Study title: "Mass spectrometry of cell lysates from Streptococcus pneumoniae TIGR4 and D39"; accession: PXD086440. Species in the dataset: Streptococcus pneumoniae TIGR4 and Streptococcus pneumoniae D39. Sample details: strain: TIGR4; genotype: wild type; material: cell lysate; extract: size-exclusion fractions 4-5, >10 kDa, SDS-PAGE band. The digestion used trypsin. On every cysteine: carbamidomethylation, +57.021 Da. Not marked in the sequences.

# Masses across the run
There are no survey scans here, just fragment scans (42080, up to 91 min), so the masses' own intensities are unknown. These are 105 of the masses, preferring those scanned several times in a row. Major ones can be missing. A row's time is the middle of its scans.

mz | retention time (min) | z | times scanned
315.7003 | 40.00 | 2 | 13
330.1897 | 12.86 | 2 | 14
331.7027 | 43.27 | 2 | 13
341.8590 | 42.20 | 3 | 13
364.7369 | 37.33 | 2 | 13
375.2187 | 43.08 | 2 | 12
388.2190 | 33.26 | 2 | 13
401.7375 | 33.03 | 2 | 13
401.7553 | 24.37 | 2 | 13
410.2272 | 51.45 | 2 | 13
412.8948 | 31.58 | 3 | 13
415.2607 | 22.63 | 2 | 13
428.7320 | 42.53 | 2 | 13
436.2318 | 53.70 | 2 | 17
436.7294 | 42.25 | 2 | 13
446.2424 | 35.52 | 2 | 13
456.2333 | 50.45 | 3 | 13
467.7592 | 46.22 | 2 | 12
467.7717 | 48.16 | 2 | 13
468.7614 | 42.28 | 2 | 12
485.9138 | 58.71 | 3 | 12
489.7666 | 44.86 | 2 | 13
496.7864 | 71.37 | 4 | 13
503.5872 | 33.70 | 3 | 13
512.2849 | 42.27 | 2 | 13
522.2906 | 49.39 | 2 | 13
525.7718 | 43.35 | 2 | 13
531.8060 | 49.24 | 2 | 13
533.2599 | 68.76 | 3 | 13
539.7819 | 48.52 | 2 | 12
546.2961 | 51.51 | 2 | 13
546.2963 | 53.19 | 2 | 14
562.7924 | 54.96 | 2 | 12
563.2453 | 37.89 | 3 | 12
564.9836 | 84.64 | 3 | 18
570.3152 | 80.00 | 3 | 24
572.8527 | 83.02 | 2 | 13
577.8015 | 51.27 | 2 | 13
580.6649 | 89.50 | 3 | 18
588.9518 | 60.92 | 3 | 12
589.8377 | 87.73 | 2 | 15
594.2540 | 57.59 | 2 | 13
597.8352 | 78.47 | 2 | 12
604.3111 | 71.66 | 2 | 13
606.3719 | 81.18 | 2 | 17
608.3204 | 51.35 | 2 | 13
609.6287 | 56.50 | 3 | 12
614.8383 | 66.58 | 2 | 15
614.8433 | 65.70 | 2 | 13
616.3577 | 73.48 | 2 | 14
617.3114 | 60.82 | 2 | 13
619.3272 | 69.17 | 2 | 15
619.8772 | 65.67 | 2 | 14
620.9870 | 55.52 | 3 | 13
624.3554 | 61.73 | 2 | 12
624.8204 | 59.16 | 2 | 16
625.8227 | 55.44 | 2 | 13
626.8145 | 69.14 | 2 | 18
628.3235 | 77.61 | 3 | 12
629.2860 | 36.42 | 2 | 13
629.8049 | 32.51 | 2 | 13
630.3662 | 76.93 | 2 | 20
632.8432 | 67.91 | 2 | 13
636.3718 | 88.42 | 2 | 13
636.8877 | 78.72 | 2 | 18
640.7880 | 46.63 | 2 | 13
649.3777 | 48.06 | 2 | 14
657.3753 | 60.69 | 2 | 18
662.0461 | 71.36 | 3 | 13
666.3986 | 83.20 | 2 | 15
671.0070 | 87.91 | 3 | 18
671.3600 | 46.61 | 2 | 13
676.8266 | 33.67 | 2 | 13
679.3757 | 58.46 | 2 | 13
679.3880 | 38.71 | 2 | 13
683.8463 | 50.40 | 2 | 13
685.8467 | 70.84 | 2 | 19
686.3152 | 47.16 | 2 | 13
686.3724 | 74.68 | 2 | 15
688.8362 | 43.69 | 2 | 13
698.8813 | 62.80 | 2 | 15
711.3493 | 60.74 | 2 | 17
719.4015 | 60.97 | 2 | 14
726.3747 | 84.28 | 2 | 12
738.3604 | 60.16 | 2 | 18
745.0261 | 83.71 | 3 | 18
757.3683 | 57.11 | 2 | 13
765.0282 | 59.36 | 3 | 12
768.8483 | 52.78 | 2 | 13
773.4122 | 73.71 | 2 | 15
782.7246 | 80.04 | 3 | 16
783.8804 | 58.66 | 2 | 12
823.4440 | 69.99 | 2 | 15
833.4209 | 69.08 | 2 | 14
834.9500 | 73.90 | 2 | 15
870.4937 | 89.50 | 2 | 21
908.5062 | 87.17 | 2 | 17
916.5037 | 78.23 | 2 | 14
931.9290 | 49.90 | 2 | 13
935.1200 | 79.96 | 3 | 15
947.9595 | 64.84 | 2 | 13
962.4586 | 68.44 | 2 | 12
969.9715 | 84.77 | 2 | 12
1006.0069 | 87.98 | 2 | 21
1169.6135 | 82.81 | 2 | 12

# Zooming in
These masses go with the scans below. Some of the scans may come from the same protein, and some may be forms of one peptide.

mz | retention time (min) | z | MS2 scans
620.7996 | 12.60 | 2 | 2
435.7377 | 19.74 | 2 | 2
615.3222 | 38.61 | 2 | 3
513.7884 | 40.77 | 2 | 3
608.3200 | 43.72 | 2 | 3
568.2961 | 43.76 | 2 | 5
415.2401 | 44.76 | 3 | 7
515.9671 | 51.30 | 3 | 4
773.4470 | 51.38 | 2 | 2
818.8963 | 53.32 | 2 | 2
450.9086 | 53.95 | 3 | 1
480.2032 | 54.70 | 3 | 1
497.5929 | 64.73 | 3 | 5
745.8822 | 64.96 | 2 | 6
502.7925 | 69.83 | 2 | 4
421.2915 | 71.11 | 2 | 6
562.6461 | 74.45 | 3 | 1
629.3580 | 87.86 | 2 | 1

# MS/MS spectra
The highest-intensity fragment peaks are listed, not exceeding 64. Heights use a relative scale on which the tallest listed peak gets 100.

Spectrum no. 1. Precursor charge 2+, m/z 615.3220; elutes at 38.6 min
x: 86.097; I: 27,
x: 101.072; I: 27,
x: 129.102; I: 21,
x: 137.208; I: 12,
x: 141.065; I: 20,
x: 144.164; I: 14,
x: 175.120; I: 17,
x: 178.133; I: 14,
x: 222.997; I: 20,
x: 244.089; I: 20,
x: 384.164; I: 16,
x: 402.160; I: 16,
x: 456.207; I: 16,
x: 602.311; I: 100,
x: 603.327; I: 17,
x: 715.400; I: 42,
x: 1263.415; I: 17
Assigned peaks:
602.311 y6
715.400 y7
402.160 b4
129.102 y1-H2O
141.065 b2-H2O
456.207 internal PAESA
86.097 immonium L/I
101.072 immonium Q
Likeliest peptide: GTQDILPAESAK [probable]
Protein: Histidine--tRNA ligase (hisS, Q04I50)

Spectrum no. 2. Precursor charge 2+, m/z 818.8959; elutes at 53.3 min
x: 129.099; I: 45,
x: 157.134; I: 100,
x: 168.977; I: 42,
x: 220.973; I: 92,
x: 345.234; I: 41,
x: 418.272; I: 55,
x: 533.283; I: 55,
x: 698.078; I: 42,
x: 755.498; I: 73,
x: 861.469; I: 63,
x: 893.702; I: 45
Assigned peaks:
418.272 y4
533.283 y5
861.469 y8
157.134 a2
Likeliest peptide: ALSDNM[+15.9949]QTNIDLSAK [uncertain]
Protein: Transcriptional regulator, putative (SPD_1741, A0A0H2ZNL9), if the peptide is right

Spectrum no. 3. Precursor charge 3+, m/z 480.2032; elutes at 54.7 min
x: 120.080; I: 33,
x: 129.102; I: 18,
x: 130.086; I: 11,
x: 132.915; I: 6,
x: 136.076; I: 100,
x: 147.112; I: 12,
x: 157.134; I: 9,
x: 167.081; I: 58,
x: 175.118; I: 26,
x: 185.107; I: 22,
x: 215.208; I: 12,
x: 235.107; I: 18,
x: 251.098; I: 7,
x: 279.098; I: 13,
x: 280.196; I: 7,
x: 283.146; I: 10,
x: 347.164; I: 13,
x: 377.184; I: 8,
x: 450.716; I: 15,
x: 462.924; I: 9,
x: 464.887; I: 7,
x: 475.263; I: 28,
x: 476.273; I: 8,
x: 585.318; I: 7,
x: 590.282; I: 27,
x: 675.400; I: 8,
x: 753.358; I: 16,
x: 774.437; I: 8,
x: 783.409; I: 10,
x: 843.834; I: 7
Assigned peaks:
175.118 y1
347.164 y3
475.263 y4
590.282 y5
753.358 y6
377.184 y6²⁺
450.716 y7²⁺
279.098 internal YD
120.080 immonium F
136.076 immonium Y
Likeliest peptide: EMYDFYDKGDR [secure]
Protein: Histidine--tRNA ligase (hisS, Q04I50)

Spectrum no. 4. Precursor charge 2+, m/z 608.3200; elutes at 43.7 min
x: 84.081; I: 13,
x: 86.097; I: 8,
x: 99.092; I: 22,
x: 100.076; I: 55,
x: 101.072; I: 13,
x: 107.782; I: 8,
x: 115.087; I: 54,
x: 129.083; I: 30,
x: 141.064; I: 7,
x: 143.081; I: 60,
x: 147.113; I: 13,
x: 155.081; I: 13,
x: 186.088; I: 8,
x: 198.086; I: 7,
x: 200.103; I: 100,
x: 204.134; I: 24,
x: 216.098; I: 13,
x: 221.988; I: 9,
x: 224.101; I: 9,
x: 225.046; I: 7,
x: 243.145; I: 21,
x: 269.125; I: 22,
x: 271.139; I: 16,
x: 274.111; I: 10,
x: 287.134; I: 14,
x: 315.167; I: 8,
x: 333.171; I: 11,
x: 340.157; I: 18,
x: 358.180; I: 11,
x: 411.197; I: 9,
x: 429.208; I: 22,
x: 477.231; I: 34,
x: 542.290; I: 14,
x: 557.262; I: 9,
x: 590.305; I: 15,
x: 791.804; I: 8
Assigned peaks: no assignments
Likeliest peptide: no reliable match

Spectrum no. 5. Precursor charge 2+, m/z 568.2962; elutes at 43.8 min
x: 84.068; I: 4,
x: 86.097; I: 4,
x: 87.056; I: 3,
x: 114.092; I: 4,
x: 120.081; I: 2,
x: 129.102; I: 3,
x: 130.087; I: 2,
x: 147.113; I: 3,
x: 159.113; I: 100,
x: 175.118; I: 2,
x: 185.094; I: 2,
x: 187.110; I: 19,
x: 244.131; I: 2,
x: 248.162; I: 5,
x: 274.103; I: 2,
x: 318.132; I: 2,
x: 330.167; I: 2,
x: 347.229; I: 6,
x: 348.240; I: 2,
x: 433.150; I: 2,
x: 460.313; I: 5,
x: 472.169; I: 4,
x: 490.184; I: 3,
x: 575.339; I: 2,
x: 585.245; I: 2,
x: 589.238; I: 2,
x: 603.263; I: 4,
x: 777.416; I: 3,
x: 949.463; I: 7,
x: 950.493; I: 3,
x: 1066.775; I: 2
Assigned peaks:
147.113 y1
248.162 y2
347.229 y3
460.313 y4
575.339 y5
187.110 b2
244.131 b3
129.102 y1-H2O
130.087 y1-NH3
159.113 a2
274.103 internal GDT
318.132 internal DTT
330.167 internal TDI
86.097 immonium L/I
Likeliest peptide: SVGDTTDIVTK [secure]
Protein: Histidine--tRNA ligase (hisS, Q04I50)

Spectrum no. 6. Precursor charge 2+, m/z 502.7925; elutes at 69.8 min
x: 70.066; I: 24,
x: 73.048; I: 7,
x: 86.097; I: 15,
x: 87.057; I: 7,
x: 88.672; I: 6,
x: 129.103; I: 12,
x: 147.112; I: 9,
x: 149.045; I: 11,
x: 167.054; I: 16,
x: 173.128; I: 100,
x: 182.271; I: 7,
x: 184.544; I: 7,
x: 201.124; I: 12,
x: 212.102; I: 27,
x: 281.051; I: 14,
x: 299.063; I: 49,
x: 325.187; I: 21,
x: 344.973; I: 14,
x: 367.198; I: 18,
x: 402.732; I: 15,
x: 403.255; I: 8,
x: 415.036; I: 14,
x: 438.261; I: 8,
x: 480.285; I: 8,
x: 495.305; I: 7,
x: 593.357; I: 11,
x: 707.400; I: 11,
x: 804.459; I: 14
Assigned peaks:
147.112 y1
367.198 y3
480.285 y4
593.357 y5
707.400 y6
804.459 y7
402.732 y7²⁺
201.124 b2
129.103 y1-H2O
173.128 a2
212.102 internal PN
325.187 internal IPN
70.066 immonium P
86.097 immonium L/I
Likeliest peptide: SIPNLLGYK [secure]
Protein: Transcriptional regulator, putative (SPD_1741, A0A0H2ZNL9)

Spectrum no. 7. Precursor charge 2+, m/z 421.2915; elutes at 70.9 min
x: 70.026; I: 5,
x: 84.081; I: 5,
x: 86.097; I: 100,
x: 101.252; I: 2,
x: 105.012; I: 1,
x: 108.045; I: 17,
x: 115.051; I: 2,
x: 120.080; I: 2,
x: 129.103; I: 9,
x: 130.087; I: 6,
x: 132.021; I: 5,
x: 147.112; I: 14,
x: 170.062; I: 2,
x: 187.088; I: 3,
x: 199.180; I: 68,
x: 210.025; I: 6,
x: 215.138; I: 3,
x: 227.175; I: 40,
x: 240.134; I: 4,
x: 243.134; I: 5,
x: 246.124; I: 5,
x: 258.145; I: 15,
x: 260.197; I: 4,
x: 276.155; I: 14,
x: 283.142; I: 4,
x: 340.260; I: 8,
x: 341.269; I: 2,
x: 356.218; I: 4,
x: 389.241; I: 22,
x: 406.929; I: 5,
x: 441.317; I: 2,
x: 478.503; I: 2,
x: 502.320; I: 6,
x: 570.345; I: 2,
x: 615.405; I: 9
Assigned peaks:
147.112 y1
276.155 y2
389.241 y3
502.320 y4
615.405 y5
227.175 b2
340.260 b3
129.103 y1-H2O
130.087 y1-NH3
258.145 y2-H2O
199.180 a2
215.138 internal LE-CO
243.134 internal LE
356.218 internal ILE
84.081 immonium K-NH3
86.097 immonium L/I
Likeliest peptide: LLLILEK [secure]
Protein: Histidine--tRNA ligase (hisS, Q04I50)

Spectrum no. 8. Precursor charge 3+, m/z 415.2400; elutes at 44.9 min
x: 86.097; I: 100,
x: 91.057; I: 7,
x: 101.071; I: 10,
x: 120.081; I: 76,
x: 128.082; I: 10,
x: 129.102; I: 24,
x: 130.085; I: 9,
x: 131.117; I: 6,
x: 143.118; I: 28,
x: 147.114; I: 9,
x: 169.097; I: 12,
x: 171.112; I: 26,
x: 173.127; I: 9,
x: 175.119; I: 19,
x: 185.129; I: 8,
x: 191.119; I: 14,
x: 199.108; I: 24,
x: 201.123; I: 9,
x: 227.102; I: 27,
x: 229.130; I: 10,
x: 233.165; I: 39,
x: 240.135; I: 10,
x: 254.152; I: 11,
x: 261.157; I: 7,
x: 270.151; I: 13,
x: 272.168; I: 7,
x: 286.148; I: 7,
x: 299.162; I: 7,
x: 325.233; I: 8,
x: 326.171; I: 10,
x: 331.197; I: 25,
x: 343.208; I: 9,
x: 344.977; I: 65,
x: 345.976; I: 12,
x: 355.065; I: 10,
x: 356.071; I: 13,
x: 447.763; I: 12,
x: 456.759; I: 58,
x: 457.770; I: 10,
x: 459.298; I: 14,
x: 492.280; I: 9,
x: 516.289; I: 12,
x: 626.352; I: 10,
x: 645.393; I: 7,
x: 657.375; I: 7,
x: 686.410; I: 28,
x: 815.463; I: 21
Assigned peaks:
147.114 y1
331.197 y3
459.298 y4
686.410 y6
815.463 y7
456.759 y8²⁺
492.280 y9²⁺
261.157 b2
129.102 y1-H2O
130.085 y1-NH3
447.763 y8-H2O²⁺
233.165 a2
169.097 internal AP
199.108 internal PE-CO
227.102 internal PE
326.171 internal PEV
86.097 immonium L/I
101.071 immonium Q
120.081 immonium F
Likeliest peptide: LFAPEVQKPSK [secure]
Protein: Histidine--tRNA ligase (hisS, Q04I50)

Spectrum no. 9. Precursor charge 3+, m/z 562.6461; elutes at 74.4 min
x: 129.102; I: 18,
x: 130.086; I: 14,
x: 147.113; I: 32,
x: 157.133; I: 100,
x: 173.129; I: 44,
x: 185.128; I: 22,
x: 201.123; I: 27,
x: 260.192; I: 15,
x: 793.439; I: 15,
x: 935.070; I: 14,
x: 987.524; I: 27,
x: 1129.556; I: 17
Assigned peaks:
147.113 y1
260.192 y2
793.439 y6
987.524 y8
185.128 b2
129.102 y1-H2O
130.086 y1-NH3
157.133 a2
173.129 internal LS-CO
201.123 internal LS
Likeliest peptide: ALSLNSIGHYQEILK [probable]
Protein: Transcriptional regulator, putative (SPD_1741, A0A0H2ZNL9)

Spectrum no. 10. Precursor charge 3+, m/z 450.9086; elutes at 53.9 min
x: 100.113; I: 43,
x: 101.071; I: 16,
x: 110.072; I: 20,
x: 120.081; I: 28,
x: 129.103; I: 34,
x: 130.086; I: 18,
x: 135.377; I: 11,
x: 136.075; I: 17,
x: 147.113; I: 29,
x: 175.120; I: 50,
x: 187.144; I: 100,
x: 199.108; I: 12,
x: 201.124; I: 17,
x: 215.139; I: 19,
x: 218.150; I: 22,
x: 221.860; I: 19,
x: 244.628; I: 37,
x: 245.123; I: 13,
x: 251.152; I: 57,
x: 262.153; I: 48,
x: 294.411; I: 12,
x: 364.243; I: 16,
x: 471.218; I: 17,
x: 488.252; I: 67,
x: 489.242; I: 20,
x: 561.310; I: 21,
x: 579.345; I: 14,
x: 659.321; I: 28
Assigned peaks:
175.120 y1
262.153 y2
488.252 y4
244.628 y4²⁺
659.321 y6
251.152 b2
364.243 b3
245.123 y2-NH3
471.218 y4-NH3
561.310 b5-H2O
187.144 internal TL-CO
215.139 internal TL
110.072 immonium H
Likeliest peptide: LHLNTLGNPESR [probable]
Protein: Histidine--tRNA ligase (hisS, Q04I50)

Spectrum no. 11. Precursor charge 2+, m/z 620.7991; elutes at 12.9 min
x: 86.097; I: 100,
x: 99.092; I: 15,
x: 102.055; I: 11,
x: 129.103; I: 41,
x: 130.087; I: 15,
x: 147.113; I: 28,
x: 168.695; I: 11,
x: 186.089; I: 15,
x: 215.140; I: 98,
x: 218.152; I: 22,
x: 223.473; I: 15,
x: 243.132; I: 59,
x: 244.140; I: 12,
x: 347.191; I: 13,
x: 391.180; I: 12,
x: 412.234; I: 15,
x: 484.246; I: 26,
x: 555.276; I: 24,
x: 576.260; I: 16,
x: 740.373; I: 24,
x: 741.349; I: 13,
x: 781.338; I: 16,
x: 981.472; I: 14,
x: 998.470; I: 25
Assigned peaks:
147.113 y1
218.152 y2
347.191 y3
484.246 y4
740.373 y7
998.470 y10
243.132 b2
129.103 y1-H2O
130.087 y1-NH3
215.140 a2
186.089 internal GQ
86.097 immonium L/I
102.055 immonium E
Likeliest peptide: IESGNGQAHEAK [secure]
Protein: Transcriptional regulator, putative (SPD_1741, A0A0H2ZNL9)

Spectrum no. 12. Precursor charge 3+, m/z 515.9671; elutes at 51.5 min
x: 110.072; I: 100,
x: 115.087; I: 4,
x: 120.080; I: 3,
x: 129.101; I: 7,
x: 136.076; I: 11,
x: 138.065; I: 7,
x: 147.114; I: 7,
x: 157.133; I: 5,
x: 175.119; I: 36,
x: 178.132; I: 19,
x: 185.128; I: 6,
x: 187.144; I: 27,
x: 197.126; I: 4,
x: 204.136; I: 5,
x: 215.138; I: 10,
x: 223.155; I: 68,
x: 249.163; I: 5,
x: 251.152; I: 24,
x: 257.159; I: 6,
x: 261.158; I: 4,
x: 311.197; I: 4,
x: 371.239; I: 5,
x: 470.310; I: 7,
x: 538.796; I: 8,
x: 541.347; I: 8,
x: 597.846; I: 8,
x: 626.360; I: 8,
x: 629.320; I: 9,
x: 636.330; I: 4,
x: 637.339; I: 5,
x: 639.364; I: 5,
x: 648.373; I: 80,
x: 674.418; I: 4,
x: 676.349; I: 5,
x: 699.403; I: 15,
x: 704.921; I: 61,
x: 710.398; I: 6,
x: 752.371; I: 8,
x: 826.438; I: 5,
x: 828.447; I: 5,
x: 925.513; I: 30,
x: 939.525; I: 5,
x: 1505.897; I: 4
Assigned peaks:
175.119 y1
470.310 y4
541.347 y5
699.403 y7
828.447 y8
925.513 y9
597.846 y11²⁺
648.373 y12²⁺
704.921 y13²⁺
251.152 b2
311.197 b5²⁺
538.796 b10²⁺
257.159 y2-NH3
639.364 y12-H2O²⁺
223.155 a2
187.144 internal IT-CO
215.138 internal IT
371.239 internal TLR
110.072 immonium H
Likeliest peptide: HITLRPEGTAPVVR [secure]
Protein: Histidine--tRNA ligase (hisS, Q04I50)

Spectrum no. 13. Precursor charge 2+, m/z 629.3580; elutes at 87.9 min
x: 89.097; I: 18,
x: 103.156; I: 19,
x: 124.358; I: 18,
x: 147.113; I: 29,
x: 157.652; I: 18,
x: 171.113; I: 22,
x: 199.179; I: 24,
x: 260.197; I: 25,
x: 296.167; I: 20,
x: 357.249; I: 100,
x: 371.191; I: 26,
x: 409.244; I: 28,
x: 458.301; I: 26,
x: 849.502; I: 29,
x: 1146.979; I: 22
Assigned peaks:
147.113 y1
260.197 y2
357.249 y3
458.301 y4
409.244 b4
Likeliest peptide: [-17.0265]-QALIDYLTPLK [secure]
Protein: Histidine--tRNA ligase (hisS, Q04I50)

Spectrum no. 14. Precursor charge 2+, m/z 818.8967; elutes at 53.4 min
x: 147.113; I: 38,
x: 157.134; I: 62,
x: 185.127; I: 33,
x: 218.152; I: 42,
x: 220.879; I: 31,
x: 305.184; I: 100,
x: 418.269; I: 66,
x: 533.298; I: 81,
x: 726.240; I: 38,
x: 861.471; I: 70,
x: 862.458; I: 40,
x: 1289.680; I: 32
Assigned peaks:
147.113 y1
218.152 y2
305.184 y3
418.269 y4
533.298 y5
861.471 y8
185.127 b2
157.134 a2
Likeliest peptide: ALSDNM[+15.9949]QTNIDLSAK [secure]
Protein: Transcriptional regulator, putative (SPD_1741, A0A0H2ZNL9)

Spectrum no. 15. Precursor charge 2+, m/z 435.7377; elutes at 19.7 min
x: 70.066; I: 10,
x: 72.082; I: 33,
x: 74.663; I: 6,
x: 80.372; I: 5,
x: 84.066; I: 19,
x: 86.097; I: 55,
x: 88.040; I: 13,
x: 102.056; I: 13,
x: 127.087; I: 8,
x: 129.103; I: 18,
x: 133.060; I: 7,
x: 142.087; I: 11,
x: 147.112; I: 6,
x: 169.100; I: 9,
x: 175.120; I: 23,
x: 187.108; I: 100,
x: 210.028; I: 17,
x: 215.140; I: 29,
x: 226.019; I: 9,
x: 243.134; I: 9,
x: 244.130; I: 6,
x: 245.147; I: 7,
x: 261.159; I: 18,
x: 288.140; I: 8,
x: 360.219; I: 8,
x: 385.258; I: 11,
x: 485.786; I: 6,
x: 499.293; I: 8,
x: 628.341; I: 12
Assigned peaks:
175.120 y1
385.258 y3
499.293 y4
628.341 y5
243.134 b2
215.140 a2
70.066 immonium P
86.097 immonium L/I
102.056 immonium E
Likeliest peptide: LEENPLR [probable]
Protein: Histidine--tRNA ligase (hisS, Q04I50)

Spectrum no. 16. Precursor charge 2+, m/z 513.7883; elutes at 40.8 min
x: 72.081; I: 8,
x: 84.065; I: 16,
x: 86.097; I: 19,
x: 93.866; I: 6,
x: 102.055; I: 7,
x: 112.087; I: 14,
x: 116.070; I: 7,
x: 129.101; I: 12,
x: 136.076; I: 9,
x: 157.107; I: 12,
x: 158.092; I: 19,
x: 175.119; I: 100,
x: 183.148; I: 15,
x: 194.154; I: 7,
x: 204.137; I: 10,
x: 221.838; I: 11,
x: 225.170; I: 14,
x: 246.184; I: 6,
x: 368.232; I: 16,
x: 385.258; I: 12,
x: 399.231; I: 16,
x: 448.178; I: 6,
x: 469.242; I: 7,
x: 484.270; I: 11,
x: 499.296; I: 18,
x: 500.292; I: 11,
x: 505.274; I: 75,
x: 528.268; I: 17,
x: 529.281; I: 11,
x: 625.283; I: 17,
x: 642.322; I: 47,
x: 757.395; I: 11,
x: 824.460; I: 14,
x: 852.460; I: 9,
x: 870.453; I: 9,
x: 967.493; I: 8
Against scan 15, this peptide measures about 156.10 Da heavier. Recurring here: that scan's y1, y3 and y4. Moved by the same mass: that scan's b2 to 399.231 (b3 here).
Assigned peaks:
175.119 y1
385.258 y3
499.296 y4
757.395 y6
870.453 y7
399.231 b3
528.268 b4
642.322 b5
852.460 b7
157.107 y1-H2O
158.092 y1-NH3
368.232 y3-NH3
625.283 b5-NH3
824.460 a7
505.274 p-NH3²⁺
86.097 immonium L/I
102.055 immonium E
112.087 immonium R-NH3
Likeliest peptide: RLEENPLR [secure]
Protein: Histidine--tRNA ligase (hisS, Q04I50)

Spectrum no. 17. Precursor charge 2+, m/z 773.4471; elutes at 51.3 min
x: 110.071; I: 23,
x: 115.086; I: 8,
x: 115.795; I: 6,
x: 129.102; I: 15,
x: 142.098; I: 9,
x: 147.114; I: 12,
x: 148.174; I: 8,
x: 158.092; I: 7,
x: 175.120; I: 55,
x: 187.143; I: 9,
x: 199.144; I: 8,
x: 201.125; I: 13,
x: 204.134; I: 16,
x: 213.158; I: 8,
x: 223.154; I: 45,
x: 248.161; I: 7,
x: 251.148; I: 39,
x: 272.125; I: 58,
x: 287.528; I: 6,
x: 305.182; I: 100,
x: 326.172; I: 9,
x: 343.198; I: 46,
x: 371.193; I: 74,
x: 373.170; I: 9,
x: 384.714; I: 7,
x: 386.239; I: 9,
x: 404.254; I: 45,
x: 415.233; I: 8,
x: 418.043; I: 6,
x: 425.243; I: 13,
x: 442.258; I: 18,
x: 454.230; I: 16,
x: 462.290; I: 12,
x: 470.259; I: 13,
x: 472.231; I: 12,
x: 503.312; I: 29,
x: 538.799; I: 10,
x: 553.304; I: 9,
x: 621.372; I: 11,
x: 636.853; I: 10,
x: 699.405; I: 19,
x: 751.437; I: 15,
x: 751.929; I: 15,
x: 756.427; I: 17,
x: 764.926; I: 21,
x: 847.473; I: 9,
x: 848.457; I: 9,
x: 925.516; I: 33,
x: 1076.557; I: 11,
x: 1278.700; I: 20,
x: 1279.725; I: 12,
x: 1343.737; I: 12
The same neutral mass as scan 12, at another charge and at about the same time. Shared peaks include scan 12's b2, b10²⁺, y1, y7 and y9.
Assigned peaks:
175.120 y1
699.405 y7
925.516 y9
251.148 b2
621.372 b5
847.473 b7
1076.557 b10
538.799 b10²⁺
636.853 b12²⁺
158.092 y1-NH3
1278.700 y12-NH3
415.233 b7-H2O²⁺
223.154 a2
764.926 p-NH3²⁺
110.071 immonium H
Likeliest peptide: HITLRPEGTAPVVR [probable]
Protein: Histidine--tRNA ligase (hisS, Q04I50)

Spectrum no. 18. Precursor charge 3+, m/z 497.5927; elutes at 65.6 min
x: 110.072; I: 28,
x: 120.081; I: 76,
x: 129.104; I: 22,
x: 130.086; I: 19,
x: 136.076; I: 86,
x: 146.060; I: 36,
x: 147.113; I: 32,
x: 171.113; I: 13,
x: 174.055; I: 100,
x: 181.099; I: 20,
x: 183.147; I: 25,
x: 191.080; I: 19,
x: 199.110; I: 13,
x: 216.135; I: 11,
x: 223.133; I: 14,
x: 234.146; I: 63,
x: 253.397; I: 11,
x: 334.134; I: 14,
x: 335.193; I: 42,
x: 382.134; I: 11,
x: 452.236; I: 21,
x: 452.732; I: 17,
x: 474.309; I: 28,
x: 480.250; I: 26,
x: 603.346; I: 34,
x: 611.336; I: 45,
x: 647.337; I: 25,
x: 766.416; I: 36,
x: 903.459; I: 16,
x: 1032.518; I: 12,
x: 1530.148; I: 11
Assigned peaks:
474.309 y4
603.346 y5
766.416 y6
903.459 y7
452.236 y7²⁺
1032.518 y8
199.110 b2
181.099 b2-H2O
171.113 a2
110.072 immonium H
120.081 immonium F
136.076 immonium Y
Likeliest peptide: TPIFEHYEVISR [secure]
Protein: Histidine--tRNA ligase (hisS, Q04I50)

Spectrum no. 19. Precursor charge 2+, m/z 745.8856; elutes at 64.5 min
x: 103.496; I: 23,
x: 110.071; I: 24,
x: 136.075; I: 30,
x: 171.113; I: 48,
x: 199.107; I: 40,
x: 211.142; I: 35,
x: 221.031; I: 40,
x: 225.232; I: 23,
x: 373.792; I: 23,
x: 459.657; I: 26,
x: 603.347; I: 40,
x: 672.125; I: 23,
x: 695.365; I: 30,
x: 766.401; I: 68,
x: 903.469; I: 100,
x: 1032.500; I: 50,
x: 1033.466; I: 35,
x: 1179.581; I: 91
The same neutral mass as scan 18, at another charge. Shared peaks include that scan's b2, y5, y6, y7 and y8.
Assigned peaks:
603.347 y5
766.401 y6
903.469 y7
1032.500 y8
1179.581 y9
695.365 y11²⁺
199.107 b2
171.113 a2
110.071 immonium H
136.075 immonium Y
Likeliest peptide: TPIFEHYEVISR [secure]
Protein: Histidine--tRNA ligase (hisS, Q04I50)

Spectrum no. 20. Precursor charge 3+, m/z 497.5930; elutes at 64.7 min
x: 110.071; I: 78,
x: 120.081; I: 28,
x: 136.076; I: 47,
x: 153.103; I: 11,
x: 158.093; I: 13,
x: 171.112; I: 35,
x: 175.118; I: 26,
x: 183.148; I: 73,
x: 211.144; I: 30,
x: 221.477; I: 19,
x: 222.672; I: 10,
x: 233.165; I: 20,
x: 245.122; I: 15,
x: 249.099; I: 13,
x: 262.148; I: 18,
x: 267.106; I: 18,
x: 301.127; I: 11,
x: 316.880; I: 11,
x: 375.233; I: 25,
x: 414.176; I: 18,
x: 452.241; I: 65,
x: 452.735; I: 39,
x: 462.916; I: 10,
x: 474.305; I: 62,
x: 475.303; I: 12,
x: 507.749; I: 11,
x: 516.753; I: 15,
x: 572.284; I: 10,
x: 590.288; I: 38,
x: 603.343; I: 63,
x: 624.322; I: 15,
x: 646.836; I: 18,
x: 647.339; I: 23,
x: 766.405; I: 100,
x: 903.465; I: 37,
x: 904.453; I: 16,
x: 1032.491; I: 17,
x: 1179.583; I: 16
Same neutral mass as scan 19, in a different charge state and at about the same time. The peaks in common include scan 19's y5, y6, y7, y8 and y9.
Assigned peaks:
175.118 y1
262.148 y2
375.233 y3
474.305 y4
603.343 y5
766.405 y6
903.465 y7
452.241 y7²⁺
1032.491 y8
516.753 y8²⁺
1179.583 y9
590.288 y9²⁺
646.836 y10²⁺
158.093 y1-NH3
245.122 y2-NH3
507.749 y8-H2O²⁺
171.112 a2
183.148 internal PI-CO
211.144 internal PI
249.099 internal EH-H2O
267.106 internal EH
301.127 internal HY
414.176 internal FEH
110.071 immonium H
120.081 immonium F
136.076 immonium Y
647.339 y10²⁺ iso1
Likeliest peptide: TPIFEHYEVISR [secure]
Protein: Histidine--tRNA ligase (hisS, Q04I50)

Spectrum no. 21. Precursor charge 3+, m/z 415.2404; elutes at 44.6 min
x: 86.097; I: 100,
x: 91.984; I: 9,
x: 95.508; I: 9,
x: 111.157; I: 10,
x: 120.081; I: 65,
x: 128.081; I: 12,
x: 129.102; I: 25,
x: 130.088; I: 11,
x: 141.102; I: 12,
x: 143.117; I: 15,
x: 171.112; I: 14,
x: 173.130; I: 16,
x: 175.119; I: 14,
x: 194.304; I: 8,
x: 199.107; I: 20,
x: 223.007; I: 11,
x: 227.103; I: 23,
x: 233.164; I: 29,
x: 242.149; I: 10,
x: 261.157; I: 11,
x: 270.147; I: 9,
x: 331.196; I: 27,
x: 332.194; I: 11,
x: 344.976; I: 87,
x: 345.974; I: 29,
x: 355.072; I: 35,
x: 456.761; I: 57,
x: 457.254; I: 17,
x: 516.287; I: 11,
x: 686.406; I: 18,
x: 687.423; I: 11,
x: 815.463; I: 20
The same precursor as scan 8 and at about the same time. Shared peaks include that scan's b2, y3, y6, y7 and y8²⁺.
Assigned peaks:
331.196 y3
686.406 y6
815.463 y7
456.761 y8²⁺
261.157 b2
332.194 b3
457.254 b8²⁺
129.102 y1-H2O
130.088 y1-NH3
233.164 a2
199.107 internal PE-CO
227.103 internal PE
86.097 immonium L/I
120.081 immonium F
Likeliest peptide: LFAPEVQKPSK [secure]
Protein: Histidine--tRNA ligase (hisS, Q04I50)

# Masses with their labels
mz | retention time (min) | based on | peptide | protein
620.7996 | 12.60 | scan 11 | IESGNGQAHEAK | Transcriptional regulator, putative (A0A0H2ZNL9)
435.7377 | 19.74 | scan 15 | LEENPLR | hisS
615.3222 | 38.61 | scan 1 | GTQDILPAESAK | hisS
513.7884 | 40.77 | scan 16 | RLEENPLR | hisS
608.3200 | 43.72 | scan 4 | not assigned | -
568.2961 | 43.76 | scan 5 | SVGDTTDIVTK | hisS
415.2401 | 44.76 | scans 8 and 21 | LFAPEVQKPSK | hisS
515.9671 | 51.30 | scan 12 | HITLRPEGTAPVVR | hisS
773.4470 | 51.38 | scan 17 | HITLRPEGTAPVVR | hisS
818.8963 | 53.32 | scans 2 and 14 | ALSDNM[+15.9949]QTNIDLSAK | Transcriptional regulator, putative (A0A0H2ZNL9)
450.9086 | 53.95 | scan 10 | LHLNTLGNPESR | hisS
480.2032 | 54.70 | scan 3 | EMYDFYDKGDR | hisS
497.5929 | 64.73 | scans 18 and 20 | TPIFEHYEVISR | hisS
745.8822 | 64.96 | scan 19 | TPIFEHYEVISR | hisS
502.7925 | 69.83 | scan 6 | SIPNLLGYK | Transcriptional regulator, putative (A0A0H2ZNL9)
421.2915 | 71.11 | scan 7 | LLLILEK | hisS
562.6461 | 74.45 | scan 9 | ALSLNSIGHYQEILK | Transcriptional regulator, putative (A0A0H2ZNL9)
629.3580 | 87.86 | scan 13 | [-17.0265]-QALIDYLTPLK | hisS

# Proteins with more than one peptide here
- Scans 1, 3, 5, 7, 8, 10, 12, 13, 15, 16, 17, 18, 19, 20 and 21: 11 peptides of Histidine--tRNA ligase (hisS, Q04I50). These scans cover residues 8-19, 41-88, 95-105, 163-174, 179-189, 199-206 and 312-318 of its 429 residues.
- Scans 6, 9, 11 and 14: 4 peptides of Transcriptional regulator, putative (SPD_1741, A0A0H2ZNL9). These scans cover residues 105-116 and 229-267 of its 338 residues. Scan 2 may belong here too.